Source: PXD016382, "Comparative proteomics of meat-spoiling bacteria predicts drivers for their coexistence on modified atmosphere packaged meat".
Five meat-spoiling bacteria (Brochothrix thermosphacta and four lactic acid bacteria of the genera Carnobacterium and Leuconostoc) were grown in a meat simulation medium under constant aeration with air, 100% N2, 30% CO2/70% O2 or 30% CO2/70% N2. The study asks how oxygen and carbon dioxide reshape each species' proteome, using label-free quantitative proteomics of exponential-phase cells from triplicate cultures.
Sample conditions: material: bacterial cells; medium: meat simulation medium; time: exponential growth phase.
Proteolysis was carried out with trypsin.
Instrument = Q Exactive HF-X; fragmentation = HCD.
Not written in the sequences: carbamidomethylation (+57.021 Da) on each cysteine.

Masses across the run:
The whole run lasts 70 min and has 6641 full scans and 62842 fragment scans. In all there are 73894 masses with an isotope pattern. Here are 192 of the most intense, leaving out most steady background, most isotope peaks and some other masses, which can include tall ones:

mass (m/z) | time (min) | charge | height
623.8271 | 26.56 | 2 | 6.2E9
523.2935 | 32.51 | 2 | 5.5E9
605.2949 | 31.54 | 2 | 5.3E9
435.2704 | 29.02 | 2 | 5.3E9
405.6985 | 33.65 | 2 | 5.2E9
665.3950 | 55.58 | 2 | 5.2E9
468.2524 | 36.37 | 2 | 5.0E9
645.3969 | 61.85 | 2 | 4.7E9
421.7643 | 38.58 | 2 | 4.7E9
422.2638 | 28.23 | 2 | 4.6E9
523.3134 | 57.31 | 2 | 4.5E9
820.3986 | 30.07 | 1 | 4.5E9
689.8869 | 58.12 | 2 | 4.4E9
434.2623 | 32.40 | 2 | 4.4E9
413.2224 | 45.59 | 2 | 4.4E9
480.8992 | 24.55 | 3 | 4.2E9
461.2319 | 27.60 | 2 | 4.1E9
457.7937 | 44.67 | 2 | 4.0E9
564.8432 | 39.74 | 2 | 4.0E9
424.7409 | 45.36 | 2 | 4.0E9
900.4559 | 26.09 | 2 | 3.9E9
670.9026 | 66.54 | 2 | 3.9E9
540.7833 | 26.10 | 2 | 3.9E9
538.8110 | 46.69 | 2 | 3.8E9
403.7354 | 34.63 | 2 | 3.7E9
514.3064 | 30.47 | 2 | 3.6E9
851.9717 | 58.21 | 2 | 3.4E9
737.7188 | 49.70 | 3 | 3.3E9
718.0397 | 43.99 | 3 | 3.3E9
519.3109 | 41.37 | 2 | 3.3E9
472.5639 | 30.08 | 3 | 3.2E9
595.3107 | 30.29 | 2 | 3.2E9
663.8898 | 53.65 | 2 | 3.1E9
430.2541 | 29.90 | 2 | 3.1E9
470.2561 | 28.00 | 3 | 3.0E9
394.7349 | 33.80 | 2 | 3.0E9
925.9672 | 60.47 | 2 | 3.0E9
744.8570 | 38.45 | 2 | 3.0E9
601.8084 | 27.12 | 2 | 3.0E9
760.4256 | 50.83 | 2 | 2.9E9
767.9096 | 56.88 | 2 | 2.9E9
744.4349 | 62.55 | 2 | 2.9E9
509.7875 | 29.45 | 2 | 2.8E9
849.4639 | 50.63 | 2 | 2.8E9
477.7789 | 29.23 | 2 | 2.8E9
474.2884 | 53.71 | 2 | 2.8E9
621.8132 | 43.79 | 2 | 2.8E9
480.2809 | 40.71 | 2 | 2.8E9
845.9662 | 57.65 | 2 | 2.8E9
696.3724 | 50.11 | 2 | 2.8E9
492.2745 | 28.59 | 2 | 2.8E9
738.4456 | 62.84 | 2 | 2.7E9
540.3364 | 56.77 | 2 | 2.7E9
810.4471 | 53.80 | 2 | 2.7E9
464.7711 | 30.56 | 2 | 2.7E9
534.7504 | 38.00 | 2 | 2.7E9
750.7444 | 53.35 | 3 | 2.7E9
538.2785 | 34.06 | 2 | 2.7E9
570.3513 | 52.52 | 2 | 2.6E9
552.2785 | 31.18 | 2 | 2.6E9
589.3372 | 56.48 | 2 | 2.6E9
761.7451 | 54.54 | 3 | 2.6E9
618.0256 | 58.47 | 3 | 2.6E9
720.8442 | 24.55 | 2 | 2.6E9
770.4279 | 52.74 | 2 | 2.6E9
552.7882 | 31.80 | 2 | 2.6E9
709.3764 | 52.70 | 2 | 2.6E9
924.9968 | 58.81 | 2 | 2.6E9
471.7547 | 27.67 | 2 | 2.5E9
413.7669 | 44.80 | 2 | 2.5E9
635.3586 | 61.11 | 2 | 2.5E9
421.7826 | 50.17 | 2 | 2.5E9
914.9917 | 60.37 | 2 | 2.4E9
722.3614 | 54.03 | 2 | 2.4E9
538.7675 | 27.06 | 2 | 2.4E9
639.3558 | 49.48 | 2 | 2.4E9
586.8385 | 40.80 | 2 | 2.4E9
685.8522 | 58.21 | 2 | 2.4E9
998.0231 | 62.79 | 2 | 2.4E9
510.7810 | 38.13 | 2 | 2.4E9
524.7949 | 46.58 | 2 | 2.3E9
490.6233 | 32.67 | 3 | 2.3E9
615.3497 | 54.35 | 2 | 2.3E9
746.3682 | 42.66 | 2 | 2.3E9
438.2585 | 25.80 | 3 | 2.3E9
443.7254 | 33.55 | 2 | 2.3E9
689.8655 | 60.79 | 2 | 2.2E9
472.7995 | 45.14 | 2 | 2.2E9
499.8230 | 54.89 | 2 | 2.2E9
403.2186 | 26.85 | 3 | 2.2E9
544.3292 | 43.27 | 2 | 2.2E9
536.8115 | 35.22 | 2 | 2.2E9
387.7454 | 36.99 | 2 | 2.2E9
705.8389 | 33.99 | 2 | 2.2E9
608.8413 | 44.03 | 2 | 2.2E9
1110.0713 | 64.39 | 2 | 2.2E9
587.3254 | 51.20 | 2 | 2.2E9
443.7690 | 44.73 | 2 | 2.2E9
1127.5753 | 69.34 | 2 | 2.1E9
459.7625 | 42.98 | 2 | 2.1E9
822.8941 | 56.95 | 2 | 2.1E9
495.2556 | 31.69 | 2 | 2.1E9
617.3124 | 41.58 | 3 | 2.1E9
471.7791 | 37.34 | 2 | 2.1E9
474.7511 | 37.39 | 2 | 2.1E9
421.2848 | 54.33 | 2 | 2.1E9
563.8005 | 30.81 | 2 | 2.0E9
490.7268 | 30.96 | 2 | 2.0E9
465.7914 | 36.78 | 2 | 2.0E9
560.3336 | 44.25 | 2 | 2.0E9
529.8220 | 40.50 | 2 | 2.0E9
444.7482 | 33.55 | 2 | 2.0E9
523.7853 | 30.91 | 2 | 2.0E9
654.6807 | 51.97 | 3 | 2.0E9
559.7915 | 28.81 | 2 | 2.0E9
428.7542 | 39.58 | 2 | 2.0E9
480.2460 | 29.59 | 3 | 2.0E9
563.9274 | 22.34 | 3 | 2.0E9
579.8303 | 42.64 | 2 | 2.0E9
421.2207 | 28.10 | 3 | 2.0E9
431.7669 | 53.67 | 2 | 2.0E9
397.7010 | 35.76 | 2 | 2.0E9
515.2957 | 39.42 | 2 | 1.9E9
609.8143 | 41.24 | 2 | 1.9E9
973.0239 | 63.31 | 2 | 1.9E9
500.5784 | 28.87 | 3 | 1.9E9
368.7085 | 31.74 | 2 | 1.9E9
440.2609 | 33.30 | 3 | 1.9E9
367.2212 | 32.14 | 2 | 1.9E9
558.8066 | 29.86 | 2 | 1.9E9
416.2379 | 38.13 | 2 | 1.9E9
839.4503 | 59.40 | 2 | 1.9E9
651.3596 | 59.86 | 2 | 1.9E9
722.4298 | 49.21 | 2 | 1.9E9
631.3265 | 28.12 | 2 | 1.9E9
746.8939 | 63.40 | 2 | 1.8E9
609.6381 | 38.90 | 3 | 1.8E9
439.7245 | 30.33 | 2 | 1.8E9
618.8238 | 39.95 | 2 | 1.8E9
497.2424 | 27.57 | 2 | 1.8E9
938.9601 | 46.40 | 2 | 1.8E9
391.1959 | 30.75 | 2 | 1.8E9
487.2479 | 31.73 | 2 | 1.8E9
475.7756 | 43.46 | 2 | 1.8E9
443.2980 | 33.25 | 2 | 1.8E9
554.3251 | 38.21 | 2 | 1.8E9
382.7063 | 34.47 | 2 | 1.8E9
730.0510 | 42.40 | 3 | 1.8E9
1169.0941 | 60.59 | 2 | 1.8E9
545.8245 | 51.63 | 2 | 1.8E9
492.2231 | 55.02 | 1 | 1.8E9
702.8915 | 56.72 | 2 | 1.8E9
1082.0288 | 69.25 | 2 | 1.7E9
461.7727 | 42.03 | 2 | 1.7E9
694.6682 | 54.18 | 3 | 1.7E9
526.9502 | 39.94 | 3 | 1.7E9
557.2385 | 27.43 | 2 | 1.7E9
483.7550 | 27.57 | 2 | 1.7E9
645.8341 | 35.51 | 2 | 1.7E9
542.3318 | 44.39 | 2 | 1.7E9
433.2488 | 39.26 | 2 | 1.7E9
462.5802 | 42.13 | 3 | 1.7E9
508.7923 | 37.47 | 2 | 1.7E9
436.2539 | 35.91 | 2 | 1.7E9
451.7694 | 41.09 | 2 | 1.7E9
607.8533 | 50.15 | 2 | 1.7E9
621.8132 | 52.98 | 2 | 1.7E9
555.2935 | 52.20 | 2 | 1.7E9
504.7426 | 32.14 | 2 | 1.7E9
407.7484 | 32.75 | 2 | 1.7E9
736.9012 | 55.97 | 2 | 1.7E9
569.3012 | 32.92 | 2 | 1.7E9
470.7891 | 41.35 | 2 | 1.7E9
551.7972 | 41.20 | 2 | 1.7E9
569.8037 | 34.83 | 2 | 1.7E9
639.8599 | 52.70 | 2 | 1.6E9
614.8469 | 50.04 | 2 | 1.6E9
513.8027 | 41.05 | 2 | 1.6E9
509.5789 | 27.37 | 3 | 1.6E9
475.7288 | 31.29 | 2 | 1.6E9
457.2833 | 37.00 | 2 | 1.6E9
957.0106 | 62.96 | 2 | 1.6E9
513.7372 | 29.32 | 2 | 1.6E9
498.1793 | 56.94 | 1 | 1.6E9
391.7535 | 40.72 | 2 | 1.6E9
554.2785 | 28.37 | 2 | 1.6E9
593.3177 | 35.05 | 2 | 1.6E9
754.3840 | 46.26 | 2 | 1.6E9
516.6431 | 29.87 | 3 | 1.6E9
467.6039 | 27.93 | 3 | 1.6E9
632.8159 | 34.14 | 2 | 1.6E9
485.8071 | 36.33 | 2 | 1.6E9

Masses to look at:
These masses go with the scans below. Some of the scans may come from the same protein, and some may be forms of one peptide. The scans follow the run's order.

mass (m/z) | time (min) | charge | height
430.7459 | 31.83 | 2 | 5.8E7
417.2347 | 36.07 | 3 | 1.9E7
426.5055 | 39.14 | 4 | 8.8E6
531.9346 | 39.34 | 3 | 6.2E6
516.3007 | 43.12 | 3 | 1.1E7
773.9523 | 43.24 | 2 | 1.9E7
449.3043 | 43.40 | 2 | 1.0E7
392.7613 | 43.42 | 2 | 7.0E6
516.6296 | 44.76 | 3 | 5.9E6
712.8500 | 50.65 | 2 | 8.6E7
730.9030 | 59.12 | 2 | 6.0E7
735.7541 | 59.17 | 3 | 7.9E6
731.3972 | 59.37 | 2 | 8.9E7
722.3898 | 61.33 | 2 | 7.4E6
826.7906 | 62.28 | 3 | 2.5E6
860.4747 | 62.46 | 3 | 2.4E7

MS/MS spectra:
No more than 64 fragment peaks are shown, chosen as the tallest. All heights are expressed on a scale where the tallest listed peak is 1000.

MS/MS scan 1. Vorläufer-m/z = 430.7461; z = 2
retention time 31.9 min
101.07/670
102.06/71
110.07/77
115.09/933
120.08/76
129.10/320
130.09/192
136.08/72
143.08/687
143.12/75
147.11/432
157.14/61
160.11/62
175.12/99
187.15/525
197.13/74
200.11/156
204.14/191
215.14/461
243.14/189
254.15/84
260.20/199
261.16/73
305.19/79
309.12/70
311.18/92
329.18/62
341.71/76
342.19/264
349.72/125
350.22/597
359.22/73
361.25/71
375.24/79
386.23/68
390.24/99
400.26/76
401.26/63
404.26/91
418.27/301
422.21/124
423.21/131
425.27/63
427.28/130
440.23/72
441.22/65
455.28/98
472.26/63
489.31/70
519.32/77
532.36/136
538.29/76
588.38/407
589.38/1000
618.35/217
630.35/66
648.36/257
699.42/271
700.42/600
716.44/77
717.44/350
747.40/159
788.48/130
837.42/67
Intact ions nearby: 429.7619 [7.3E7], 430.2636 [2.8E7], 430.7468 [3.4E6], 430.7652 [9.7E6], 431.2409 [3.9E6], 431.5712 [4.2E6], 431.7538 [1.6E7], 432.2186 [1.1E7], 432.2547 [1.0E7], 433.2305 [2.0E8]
Matched peaks: 215.14 is a2 | 147.11 is y1 | 129.10 is y1-H2O | 618.35 is y6 | 130.09 is y1-NH3 | 204.14 is y2 | 243.14 is b2 | 747.40 is y7 | 390.24 is y4 | 102.06 is imm E | 489.31 is y5
Call: LEEVSVGK, confident

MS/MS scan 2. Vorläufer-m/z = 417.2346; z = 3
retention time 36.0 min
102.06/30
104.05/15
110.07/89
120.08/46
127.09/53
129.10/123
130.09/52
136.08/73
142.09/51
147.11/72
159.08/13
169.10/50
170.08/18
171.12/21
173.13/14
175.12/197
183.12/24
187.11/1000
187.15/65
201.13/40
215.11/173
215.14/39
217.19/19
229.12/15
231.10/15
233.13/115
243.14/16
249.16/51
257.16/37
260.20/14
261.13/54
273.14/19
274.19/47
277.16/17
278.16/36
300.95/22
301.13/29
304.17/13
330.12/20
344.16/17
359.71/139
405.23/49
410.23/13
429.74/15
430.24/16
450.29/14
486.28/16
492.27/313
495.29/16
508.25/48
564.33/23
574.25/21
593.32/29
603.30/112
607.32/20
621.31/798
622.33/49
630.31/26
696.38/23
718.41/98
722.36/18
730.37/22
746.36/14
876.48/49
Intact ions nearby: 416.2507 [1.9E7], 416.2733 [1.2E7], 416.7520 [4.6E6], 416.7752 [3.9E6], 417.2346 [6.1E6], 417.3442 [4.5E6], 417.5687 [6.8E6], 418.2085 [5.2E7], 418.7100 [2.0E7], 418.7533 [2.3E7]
Matched peaks: 175.12 is y1 | 359.71 is y6++ | 233.13 is a2 | 718.41 is y6 | 136.08 is imm Y | 261.13 is b2 | 876.48 is y8 | 120.08 is imm F | 564.33 is y4 | 495.29 is y9++ | 430.24 is y8-H2O++ isotope | 486.28 is y9-H2O++ | 429.74 is y8-H2O++ | 450.29 is y3 | 410.23 is y7++
Call: PYLGTPGNFKR, confident

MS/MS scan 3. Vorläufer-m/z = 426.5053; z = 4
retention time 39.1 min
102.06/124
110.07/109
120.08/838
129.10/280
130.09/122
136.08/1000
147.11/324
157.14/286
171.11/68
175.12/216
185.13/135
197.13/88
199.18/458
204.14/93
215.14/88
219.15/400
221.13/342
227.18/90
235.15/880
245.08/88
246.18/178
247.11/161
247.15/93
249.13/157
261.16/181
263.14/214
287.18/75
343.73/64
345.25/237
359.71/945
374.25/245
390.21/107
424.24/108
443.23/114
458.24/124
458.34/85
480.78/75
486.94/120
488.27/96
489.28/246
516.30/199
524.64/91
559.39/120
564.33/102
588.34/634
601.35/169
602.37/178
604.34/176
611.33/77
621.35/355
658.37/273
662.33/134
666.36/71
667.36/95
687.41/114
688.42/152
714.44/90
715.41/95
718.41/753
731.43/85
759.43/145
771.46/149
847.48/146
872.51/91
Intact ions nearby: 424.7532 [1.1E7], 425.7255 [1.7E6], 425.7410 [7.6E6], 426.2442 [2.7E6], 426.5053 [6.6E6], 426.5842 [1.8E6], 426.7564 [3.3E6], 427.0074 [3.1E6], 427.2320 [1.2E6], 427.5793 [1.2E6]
Compared with scan 2, this peptide measures about 453.31 Da heavier. Shared peaks include that scan's y1, y4, y6 and y6++. Moved by the same mass: scan 2's b2 to 714.44 (b6 here).
Matched peaks: 136.08 is imm Y | 359.71 is y6++ | 120.08 is imm F | 718.41 is y6 | 199.18 is a2 | 219.15 is b4-NH3++ | 621.35 is y5 | 175.12 is y1 | 564.33 is y4 | 488.27 is ARPY internal | 714.44 is b6 | 227.18 is b2
Call: IIARPYLGTPGNFKR, probable

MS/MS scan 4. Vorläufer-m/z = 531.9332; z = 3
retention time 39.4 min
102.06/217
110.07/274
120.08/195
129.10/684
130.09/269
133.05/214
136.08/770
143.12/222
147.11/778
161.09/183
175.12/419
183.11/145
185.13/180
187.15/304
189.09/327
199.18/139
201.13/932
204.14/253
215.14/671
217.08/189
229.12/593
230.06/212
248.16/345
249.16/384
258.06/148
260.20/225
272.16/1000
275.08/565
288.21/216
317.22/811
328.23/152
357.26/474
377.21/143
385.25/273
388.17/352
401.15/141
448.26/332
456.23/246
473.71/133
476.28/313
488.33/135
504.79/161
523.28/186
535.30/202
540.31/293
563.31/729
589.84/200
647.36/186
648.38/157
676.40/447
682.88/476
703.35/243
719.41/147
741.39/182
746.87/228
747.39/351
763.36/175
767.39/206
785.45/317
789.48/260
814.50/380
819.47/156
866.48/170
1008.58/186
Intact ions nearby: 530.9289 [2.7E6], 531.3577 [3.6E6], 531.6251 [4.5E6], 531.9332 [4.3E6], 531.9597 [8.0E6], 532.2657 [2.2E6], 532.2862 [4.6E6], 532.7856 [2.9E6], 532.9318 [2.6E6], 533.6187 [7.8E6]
Matched peaks: 272.16 is ALS internal | 147.11 is y1 | 136.08 is imm Y | 129.10 is y1-H2O | 448.26 is y4 | 189.09 is b2 | 110.07 is imm H | 130.09 is y1-NH3 | 204.14 is y2 | 703.35 is y12++ | 746.87 is y13++ | 535.30 is y5 | 120.08 is imm F | 161.09 is a2 | 648.38 is y6 | 719.41 is y7 | 473.71 is b8++
Call: TSN[Deamidated]RHDYALSPFGK, probable

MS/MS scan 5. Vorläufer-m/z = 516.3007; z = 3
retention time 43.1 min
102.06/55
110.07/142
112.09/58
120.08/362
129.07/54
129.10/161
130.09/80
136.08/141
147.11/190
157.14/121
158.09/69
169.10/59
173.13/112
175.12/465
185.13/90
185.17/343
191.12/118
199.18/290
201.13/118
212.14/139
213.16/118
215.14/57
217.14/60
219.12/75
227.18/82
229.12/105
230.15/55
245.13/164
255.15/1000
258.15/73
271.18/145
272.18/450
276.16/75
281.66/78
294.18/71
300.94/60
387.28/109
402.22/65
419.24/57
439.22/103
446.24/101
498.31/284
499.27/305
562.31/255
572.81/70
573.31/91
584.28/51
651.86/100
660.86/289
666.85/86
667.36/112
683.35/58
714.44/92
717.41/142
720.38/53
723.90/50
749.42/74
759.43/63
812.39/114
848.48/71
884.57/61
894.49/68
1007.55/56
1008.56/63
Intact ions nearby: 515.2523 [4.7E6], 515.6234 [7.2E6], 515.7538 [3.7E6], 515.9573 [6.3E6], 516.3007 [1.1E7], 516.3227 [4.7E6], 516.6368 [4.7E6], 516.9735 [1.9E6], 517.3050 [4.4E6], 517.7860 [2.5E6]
Against scan 3, this peptide measures about 156.11 Da lighter. The peaks in common include that scan's b2 and b6. Shifted by that mass, divided by the ion's charge: scan 3's y6 to 562.31 (y5 here), y6++ to 281.66 (y5++ here).
Matched peaks: 120.08 is imm F | 199.18 is a2 | 660.86 is y12++ | 562.31 is y5 | 147.11 is y1 | 129.10 is y1-H2O | 717.41 is y13++ | 136.08 is imm Y | 651.86 is y12-H2O++ | 714.44 is b6 | 227.18 is b2 | 130.09 is y1-NH3 | 281.66 is y5++ | 294.18 is y2 | 112.09 is imm R-NH3 | 720.38 is y7
Call: IIARPYLGTPGNFK, probable

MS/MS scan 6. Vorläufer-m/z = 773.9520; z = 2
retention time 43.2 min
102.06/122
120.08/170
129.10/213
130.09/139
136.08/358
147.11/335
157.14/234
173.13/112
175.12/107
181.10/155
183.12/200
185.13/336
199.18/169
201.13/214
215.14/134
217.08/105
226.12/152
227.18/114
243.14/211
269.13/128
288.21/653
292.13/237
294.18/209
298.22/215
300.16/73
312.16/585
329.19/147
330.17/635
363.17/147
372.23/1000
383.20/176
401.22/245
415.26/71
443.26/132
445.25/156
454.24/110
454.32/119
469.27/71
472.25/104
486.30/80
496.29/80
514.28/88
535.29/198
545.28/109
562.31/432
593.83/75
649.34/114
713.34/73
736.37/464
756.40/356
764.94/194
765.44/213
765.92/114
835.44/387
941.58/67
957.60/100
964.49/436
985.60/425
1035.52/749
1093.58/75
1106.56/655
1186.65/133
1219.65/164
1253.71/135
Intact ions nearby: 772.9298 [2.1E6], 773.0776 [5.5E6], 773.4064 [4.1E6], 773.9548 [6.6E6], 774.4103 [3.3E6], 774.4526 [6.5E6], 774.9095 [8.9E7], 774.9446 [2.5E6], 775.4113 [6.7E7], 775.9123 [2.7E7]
Same neutral mass as scan 5, at another charge and at about the same time. The peaks in common include scan 5's b2, y1, y2 and y5.
Matched peaks: 562.31 is y5 | 985.60 is b9 | 136.08 is imm Y | 147.11 is y1 | 298.22 is b3 | 129.10 is y1-H2O | 765.44 is precursor-NH3++ | 294.18 is y2 | 764.94 is precursor-H2O++ | 120.08 is imm F | 199.18 is a2 | 130.09 is y1-NH3 | 1253.71 is b12 | 269.13 is PGN internal | 454.32 is b4 | 227.18 is b2 | 545.28 is y5-NH3 | 957.60 is a9 | 1093.58 is y10
Call: IIARPYLGTPGNFK, probable
Likely interfering peptide: LSELAAEVSNYPQK, charge 2, m/z 774.91; its peaks: 201.13 is b2 | 330.17 is b3 | 372.23 is y3 | 443.26 is b4 | 535.29 is y4 | 649.34 is y5 | 736.37 is y6 | 835.44 is y7 | 964.49 is y8 | 1035.52 is y9 | 1106.56 is y10 | 1219.65 is y11

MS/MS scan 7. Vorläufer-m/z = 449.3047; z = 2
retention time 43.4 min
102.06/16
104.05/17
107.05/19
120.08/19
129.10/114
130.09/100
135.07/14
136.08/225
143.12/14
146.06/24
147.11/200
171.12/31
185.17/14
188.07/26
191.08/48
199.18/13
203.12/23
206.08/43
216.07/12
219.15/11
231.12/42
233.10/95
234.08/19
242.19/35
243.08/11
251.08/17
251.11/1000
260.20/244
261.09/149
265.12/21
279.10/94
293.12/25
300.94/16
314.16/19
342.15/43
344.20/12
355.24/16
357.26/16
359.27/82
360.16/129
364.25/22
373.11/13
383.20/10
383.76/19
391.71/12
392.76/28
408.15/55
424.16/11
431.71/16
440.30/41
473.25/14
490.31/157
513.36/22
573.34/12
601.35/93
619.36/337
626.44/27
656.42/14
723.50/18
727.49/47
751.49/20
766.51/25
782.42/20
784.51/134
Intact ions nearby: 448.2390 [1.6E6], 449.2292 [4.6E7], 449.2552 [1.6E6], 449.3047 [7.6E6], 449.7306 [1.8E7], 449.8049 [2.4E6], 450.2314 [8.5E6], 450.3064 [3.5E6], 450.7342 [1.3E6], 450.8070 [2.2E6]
Matched peaks: 260.20 is y2 | 147.11 is y1 | 784.51 is y7 | 129.10 is y1-H2O | 130.09 is y1-NH3 | 727.49 is y6 | 440.30 is precursor-H2O++ | 242.19 is y2-H2O | 171.12 is b2 | 392.76 is y7++ | 626.44 is y5 | 766.51 is y7-H2O | 513.36 is y4 | 364.25 is y6++ | 751.49 is b7 | 383.76 is y7-H2O++ | 723.50 is a7 | 355.24 is y6-H2O++ | 357.26 is y3 | 143.12 is a2
Call: LGTIRPLK, confident

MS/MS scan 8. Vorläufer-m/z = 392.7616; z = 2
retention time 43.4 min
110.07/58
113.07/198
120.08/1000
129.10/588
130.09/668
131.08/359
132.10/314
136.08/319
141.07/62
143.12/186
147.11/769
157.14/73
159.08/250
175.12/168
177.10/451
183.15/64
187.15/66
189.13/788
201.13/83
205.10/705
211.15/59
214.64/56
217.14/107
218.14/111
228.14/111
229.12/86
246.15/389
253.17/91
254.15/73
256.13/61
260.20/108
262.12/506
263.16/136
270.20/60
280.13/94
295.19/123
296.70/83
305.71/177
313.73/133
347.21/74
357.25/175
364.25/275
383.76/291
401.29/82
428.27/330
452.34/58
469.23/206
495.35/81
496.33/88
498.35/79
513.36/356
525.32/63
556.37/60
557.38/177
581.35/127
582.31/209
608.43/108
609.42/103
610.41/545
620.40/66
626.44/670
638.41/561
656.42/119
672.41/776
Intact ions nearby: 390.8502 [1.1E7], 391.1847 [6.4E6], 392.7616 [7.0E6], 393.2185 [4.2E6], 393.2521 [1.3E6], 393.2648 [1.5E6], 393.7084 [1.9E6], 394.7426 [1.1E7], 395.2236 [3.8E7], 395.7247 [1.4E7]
Against scan 7, this peptide measures about 113.09 Da lighter. The two peak together, so the shorter may have broken off the longer in the ion source. Shared peaks include that scan's y1, y2, y3, y4, y5 and y6++. Moved by the same mass: scan 7's b7 to 638.41 (b6 here).
Matched peaks: 147.11 is y1 | 626.44 is y5 | 130.09 is y1-NH3 | 129.10 is y1-H2O | 638.41 is b6 | 610.41 is a6 | 131.08 is a2 | 513.36 is y4 | 428.27 is b4 | 383.76 is precursor-H2O++ | 364.25 is y6++ | 159.08 is b2 | 357.25 is y3 | 263.16 is b5++ | 313.73 is y5++ | 260.20 is y2 | 609.42 is y5-NH3 | 496.33 is y4-NH3 | 495.35 is y4-H2O | 254.15 is b3-H2O | 620.40 is b6-H2O | 525.32 is b5 | 141.07 is b2-H2O | 214.64 is b4++
Call: GTIRPLK, confident

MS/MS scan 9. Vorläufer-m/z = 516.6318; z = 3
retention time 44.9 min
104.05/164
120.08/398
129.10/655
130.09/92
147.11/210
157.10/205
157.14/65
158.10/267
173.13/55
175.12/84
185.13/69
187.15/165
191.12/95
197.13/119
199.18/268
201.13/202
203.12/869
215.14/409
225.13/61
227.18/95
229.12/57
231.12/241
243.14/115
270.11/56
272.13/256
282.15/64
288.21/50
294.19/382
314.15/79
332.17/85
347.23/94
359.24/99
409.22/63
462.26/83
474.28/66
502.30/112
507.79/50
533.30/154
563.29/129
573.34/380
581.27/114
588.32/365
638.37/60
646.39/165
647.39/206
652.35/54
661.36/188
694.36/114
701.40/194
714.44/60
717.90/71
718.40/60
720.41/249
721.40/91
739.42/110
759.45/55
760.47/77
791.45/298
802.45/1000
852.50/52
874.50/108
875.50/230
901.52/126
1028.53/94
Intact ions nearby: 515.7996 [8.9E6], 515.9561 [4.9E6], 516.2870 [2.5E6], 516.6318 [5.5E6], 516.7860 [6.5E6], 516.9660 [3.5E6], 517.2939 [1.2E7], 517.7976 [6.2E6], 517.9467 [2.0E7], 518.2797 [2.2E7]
Relative to scan 6, this peptide measures about 0.98 Da heavier. The peaks in common include that scan's b2, y1 and y2. Moved by the same mass: that scan's y5 to 563.29.
Matched peaks: 129.10 is y1-H2O | 120.08 is imm F | 294.19 is y2 | 199.18 is a2 | 147.11 is y1 | 661.36 is y12++ | 563.29 is y5 | 227.18 is b2 | 130.09 is y1-NH3 | 717.90 is y13++ | 282.15 is y5++ | 409.22 is y3 | 714.44 is b6 | 652.35 is y12-H2O++
Call: IIARPYLGTPGN[Deamidated]FK, probable

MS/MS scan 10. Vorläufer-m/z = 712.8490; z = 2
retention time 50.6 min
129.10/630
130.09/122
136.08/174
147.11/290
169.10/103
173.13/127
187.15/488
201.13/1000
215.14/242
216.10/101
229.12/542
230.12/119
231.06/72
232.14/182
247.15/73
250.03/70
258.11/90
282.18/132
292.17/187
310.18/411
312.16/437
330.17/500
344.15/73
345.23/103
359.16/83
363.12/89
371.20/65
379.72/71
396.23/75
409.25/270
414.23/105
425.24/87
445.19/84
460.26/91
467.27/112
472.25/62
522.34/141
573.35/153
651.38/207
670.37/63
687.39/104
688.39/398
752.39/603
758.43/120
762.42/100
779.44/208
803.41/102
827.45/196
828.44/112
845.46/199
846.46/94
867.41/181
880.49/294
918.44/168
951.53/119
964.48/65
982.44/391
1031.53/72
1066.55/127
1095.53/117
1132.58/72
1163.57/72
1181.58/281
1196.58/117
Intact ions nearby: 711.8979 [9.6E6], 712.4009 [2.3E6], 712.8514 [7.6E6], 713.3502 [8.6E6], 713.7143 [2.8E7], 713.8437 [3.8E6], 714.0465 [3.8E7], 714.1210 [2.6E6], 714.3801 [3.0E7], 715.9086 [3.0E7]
Matched peaks: 201.13 is a2 | 752.39 is y6 | 229.12 is b2 | 330.17 is b3 | 312.16 is b3-H2O | 688.39 is y6-CH4SO | 982.44 is y8 | 232.14 is y2 | 867.41 is y7 | 136.08 is imm Y | 918.44 is y8-CH4SO | 1196.58 is y10 | 1095.53 is y9 | 345.23 is y3 | 803.41 is y7-CH4SO | 425.24 is b4-H2O | 344.15 is LDD internal | 1031.53 is y9-CH4SO | 1132.58 is y10-CH4SO
Call: DITLDDPYM[Oxidation]IGR, confident
Likely interfering peptide: KYPALNASIDDATQEIVYK, charge 3, m/z 713.71; its peaks: 147.11 is y1 | 292.17 is b2 | 310.18 is y2 | 409.25 is y3 | 460.26 is b4 | 522.34 is y4 | 573.35 is b5 | 651.38 is y5 | 687.39 is b6 | 758.43 is b7 | 779.44 is y6 | 845.46 is b8 | 880.49 is y7 | 951.53 is y8 | 1066.55 is y9 | 1181.58 is y10

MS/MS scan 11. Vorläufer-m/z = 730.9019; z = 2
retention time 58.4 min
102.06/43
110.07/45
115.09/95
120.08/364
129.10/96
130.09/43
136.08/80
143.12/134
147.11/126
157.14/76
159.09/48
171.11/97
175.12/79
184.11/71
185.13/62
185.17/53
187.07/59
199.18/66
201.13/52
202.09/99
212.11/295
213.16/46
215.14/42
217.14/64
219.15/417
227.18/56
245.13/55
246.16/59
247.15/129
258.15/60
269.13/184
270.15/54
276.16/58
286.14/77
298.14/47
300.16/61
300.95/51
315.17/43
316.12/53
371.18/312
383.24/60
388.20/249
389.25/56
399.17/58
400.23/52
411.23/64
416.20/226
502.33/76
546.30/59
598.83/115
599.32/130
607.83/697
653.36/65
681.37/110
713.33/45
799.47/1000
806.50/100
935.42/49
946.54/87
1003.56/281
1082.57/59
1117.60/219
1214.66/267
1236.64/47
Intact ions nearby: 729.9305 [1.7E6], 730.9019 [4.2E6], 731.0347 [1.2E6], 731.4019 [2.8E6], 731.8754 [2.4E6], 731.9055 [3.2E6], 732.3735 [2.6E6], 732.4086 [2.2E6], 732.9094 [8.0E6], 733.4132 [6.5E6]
Matched peaks: 799.47 is y7 | 607.83 is y11++ | 219.15 is a2 | 120.08 is imm F | 212.11 is PN internal | 1003.56 is y9 | 1214.66 is y11 | 416.20 is FPNG internal | 1117.60 is y10 | 269.13 is PNG internal | 599.32 is y11-NH3++ | 247.15 is b2 | 147.11 is y1 | 598.83 is y11-H2O++ | 681.37 is y12++ | 129.10 is y1-H2O | 946.54 is y8 | 502.33 is y4 | 184.11 is PN-CO internal | 199.18 is LL-CO internal | 653.36 is PAELLE internal | 411.23 is PAEL internal | 258.15 is y2-H2O | 276.16 is y2 | 227.18 is LL internal | 400.23 is y7++ | 298.14 is PAE internal | 130.09 is y1-NH3 | 102.06 is imm E
Call: VFPNGFPAELLEK, confident

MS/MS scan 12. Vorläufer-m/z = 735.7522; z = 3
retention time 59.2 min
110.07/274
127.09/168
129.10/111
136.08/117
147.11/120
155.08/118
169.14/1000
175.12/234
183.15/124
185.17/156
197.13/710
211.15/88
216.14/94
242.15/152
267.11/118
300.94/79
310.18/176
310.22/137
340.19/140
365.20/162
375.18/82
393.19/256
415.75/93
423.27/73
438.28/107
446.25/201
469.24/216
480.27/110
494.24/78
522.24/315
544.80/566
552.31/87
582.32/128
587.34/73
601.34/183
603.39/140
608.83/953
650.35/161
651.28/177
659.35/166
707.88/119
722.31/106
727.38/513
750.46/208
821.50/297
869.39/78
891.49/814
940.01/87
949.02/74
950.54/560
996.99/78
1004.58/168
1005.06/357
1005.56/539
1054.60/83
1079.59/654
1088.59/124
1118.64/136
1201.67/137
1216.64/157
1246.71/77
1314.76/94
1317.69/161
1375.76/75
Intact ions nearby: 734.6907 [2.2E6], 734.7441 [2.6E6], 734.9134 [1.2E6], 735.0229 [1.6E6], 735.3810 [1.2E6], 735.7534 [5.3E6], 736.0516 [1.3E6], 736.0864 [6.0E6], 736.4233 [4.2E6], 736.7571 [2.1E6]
Matched peaks: 169.14 is a2 | 891.49 is y7 | 197.13 is b2 | 544.80 is b10++ | 1005.56 is y17++ isotope | 1005.06 is y17++ | 110.07 is imm H | 469.24 is PLEE internal | 446.25 is y7++ | 601.34 is b11++ | 310.18 is y2 | 1004.58 is y8 | 242.15 is LQ internal | 340.19 is PLE internal | 1201.67 is b11 | 310.22 is b3 | 582.32 is PLEEL internal | 183.15 is IP-CO internal | 1088.59 is b10 | 147.11 is y1 | 267.11 is HE internal | 136.08 is imm Y | 129.10 is y1-H2O | 480.27 is b9++ | 438.28 is b4 | 1314.76 is b12 | 415.75 is b8++ | 211.15 is IP internal | 552.31 is y4 | 1054.60 is y18++ | 1246.71 is y10 | 1375.76 is y11 | 423.27 is y3
Call: PVLQIAAHEEIIPLEELYK, confident

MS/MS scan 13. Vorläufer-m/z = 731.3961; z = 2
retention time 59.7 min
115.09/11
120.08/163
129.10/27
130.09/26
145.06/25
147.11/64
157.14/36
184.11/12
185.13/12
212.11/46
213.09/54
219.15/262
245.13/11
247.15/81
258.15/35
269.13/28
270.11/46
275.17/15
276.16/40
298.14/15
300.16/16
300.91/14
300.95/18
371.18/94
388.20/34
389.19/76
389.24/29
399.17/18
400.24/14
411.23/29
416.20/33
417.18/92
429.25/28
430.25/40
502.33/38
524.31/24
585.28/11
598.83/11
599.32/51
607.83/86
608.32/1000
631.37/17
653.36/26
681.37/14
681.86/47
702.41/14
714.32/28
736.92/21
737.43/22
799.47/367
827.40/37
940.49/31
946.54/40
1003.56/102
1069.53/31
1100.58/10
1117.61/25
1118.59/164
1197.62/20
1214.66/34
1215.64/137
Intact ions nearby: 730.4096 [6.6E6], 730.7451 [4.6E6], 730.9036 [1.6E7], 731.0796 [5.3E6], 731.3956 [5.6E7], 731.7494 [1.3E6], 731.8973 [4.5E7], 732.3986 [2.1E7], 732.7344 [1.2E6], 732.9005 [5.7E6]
Relative to scan 11, this peptide measures about 0.99 Da heavier. The peaks in common include scan 11's b2, y1, y2, y4, y7, y7++, y8 and y9. Shifted by that mass, divided by the ion's charge: scan 11's y10 to 1118.59, y11 to 1215.64, y11++ to 608.32, y12++ to 681.86.
Matched peaks: 608.32 is y11++ | 799.47 is y7 | 219.15 is a2 | 1118.59 is y10 | 120.08 is imm F | 1215.64 is y11 | 1003.56 is y9 | 417.18 is FPN[Deamidated]G internal | 247.15 is b2 | 147.11 is y1 | 213.09 is PN[Deamidated] internal | 599.32 is y11-H2O++ | 681.86 is y12++ | 270.11 is PN[Deamidated]G internal | 946.54 is y8 | 276.16 is y2 | 502.33 is y4 | 258.15 is y2-H2O | 411.23 is PAEL internal | 389.24 is y3 | 129.10 is y1-H2O | 130.09 is y1-NH3 | 653.36 is PAELLE internal | 524.31 is PAELL internal | 1197.62 is y11-H2O | 631.37 is y5 | 298.14 is PAE internal | 702.41 is y6 | 400.24 is y7++ | 245.13 is FP internal | 1100.58 is y10-H2O
Call: VFPN[Deamidated]GFPAELLEK, confident

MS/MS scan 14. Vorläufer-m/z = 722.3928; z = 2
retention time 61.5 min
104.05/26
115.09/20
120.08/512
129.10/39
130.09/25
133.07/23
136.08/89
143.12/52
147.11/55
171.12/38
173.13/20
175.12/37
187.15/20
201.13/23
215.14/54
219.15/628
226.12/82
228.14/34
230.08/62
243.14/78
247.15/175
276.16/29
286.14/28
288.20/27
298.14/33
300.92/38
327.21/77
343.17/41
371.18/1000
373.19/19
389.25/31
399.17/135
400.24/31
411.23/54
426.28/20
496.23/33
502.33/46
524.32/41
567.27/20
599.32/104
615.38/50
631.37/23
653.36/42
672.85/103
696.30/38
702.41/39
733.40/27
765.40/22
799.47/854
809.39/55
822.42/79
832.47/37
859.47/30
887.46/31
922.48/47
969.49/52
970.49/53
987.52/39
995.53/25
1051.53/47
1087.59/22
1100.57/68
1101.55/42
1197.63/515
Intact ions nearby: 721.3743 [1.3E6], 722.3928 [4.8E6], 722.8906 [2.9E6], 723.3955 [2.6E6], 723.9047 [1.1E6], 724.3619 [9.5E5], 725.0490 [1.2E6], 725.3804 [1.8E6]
Compared with scan 11, this peptide measures about 17.02 Da lighter. Shared peaks include scan 11's b2, y1, y2, y4, y7 and y7++. Moved by the same mass, divided by the ion's charge: that scan's y10 to 1100.57, y11 to 1197.63, y11++ to 599.32, y12++ to 672.85.
Matched peaks: 799.47 is y7 | 219.15 is a2 | 1197.63 is y11 | 120.08 is imm F | 247.15 is b2 | 399.17 is FPN[Ammonia-loss]G internal | 599.32 is y11++ | 672.85 is y12++ | 243.14 is EL internal | 1100.57 is y10 | 147.11 is y1 | 411.23 is PAEL internal | 215.14 is EL-CO internal | 502.33 is y4 | 653.36 is PAELLE internal | 524.32 is PAELL internal | 702.41 is y6 | 129.10 is y1-H2O | 496.23 is PN[Ammonia-loss]GFP internal | 298.14 is PAE internal | 400.24 is y7++ | 389.25 is y3 | 276.16 is y2 | 130.09 is y1-NH3 | 631.37 is y5 | 567.27 is PN[Ammonia-loss]GFPA internal
Call: VFPN[Ammonia-loss]GFPAELLEK, likely

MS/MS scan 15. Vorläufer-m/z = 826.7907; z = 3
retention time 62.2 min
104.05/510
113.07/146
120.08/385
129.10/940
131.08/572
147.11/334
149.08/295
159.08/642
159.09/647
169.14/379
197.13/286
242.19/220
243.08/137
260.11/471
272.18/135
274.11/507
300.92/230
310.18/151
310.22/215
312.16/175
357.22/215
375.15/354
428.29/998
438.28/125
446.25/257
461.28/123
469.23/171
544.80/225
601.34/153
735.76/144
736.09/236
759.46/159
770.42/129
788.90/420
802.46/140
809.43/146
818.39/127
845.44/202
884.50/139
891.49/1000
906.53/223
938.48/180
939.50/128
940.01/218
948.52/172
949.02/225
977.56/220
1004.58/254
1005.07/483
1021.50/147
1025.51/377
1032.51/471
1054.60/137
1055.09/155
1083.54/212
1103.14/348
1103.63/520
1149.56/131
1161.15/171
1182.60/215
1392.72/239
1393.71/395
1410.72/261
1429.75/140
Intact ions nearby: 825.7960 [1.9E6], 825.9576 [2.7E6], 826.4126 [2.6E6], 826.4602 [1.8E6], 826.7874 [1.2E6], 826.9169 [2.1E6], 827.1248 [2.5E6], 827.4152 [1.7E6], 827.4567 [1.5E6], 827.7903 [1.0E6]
Against scan 12, this peptide measures about 273.12 Da heavier. Shared peaks include that scan's y1, y2, y7, y7++, y8, y17++ and y18++.
Matched peaks: 891.49 is y7 | 129.10 is y1-H2O | 159.08 is b2 | 131.08 is a2 | 274.11 is b3 | 1005.07 is y17++ | 147.11 is y1 | 446.25 is y7++ | 1004.58 is y8 | 736.09 is y19+++ isotope | 949.02 is y16++ isotope | 940.01 is y16-NH3++ | 310.22 is PVL internal | 312.16 is DPV internal | 948.52 is y16++ | 469.23 is PLEE internal | 310.18 is y2 | 735.76 is y19+++ | 884.50 is y15++ | 1054.60 is y18++ | 438.28 is PVLQ internal
Call: SADPVLQIAAHEEIIPLEELYK, probable

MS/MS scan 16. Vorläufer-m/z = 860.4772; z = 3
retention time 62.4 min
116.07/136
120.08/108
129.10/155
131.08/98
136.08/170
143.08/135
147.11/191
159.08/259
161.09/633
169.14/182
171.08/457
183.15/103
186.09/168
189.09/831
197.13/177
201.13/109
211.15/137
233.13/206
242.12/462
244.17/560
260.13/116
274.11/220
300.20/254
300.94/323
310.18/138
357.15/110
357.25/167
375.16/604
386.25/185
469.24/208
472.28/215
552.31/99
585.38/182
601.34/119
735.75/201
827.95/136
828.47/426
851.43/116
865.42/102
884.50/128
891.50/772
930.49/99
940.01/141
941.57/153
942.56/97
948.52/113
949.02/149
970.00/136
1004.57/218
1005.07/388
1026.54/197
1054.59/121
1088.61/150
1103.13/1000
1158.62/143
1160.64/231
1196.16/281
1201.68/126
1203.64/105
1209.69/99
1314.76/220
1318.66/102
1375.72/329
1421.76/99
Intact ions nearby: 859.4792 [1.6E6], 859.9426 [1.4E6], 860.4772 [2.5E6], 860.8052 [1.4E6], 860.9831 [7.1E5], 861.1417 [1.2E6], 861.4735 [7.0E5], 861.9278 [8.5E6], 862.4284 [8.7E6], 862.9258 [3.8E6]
Against scan 15, the neutral mass is about 101.06 Da heavier. The peaks in common include that scan's y1, y2, y7, y8, y15++, y16++ and y17++.
Matched peaks: 1103.13 is y19++ | 189.09 is b2 | 891.50 is y7 | 161.09 is a2 | 375.16 is b4 | 242.12 is b3-H2O | 171.08 is b2-H2O | 1005.07 is y17++ | 1196.16 is y21++ | 159.08 is SA internal | 1160.64 is y20++ | 274.11 is SAD internal | 1004.57 is y8 | 469.24 is PLEE internal | 147.11 is y1 | 169.14 is PV-CO internal | 197.13 is PV internal | 136.08 is imm Y | 129.10 is y1-H2O | 949.02 is y16++ isotope | 940.01 is y16-NH3++ | 310.18 is y2 | 211.15 is IP internal | 827.95 is y14++ | 143.08 is AA internal | 884.50 is y15++ | 260.13 is b3 | 948.52 is y16++ | 357.15 is b4-H2O | 183.15 is IP-CO internal | 552.31 is y4 | 131.08 is SA-CO internal
Call: TSADPVLQIAAHEEIIPLEELYK, probable

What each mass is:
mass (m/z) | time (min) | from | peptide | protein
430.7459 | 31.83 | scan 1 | LEEVSVGK | deoB
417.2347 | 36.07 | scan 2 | PYLGTPGNFKR | deoB
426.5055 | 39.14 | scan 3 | IIARPYLGTPGNFKR | deoB
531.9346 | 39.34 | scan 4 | TSN[Deamidated]RHDYALSPFGK | deoB
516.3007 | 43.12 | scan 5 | IIARPYLGTPGNFK | deoB
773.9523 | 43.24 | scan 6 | IIARPYLGTPGNFK | deoB
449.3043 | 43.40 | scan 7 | LGTIRPLK | deoB
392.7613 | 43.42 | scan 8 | GTIRPLK | deoB
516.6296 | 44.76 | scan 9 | IIARPYLGTPGN[Deamidated]FK | deoB
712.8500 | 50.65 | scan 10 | DITLDDPYM[Oxidation]IGR | deoB
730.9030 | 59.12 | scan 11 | VFPNGFPAELLEK | deoB
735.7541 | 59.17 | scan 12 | PVLQIAAHEEIIPLEELYK | deoB
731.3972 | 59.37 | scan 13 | VFPN[Deamidated]GFPAELLEK | deoB
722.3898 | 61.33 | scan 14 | VFPN[Ammonia-loss]GFPAELLEK (uncertain) | deoB, if the peptide is right
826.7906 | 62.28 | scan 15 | SADPVLQIAAHEEIIPLEELYK | deoB
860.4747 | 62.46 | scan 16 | TSADPVLQIAAHEEIIPLEELYK | deoB

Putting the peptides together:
- Scans 1, 2, 3, 4, 5, 6, 7, 8, 9, 10, 11, 12, 13, 15 and 16: 12 peptides of Phosphopentomutase (deoB, A0AAW9JTJ2). These scans cover residues 51-58, 72-79, 99-111, 149-171 and 178-218 of its 387 residues. Scan 14 may belong here too.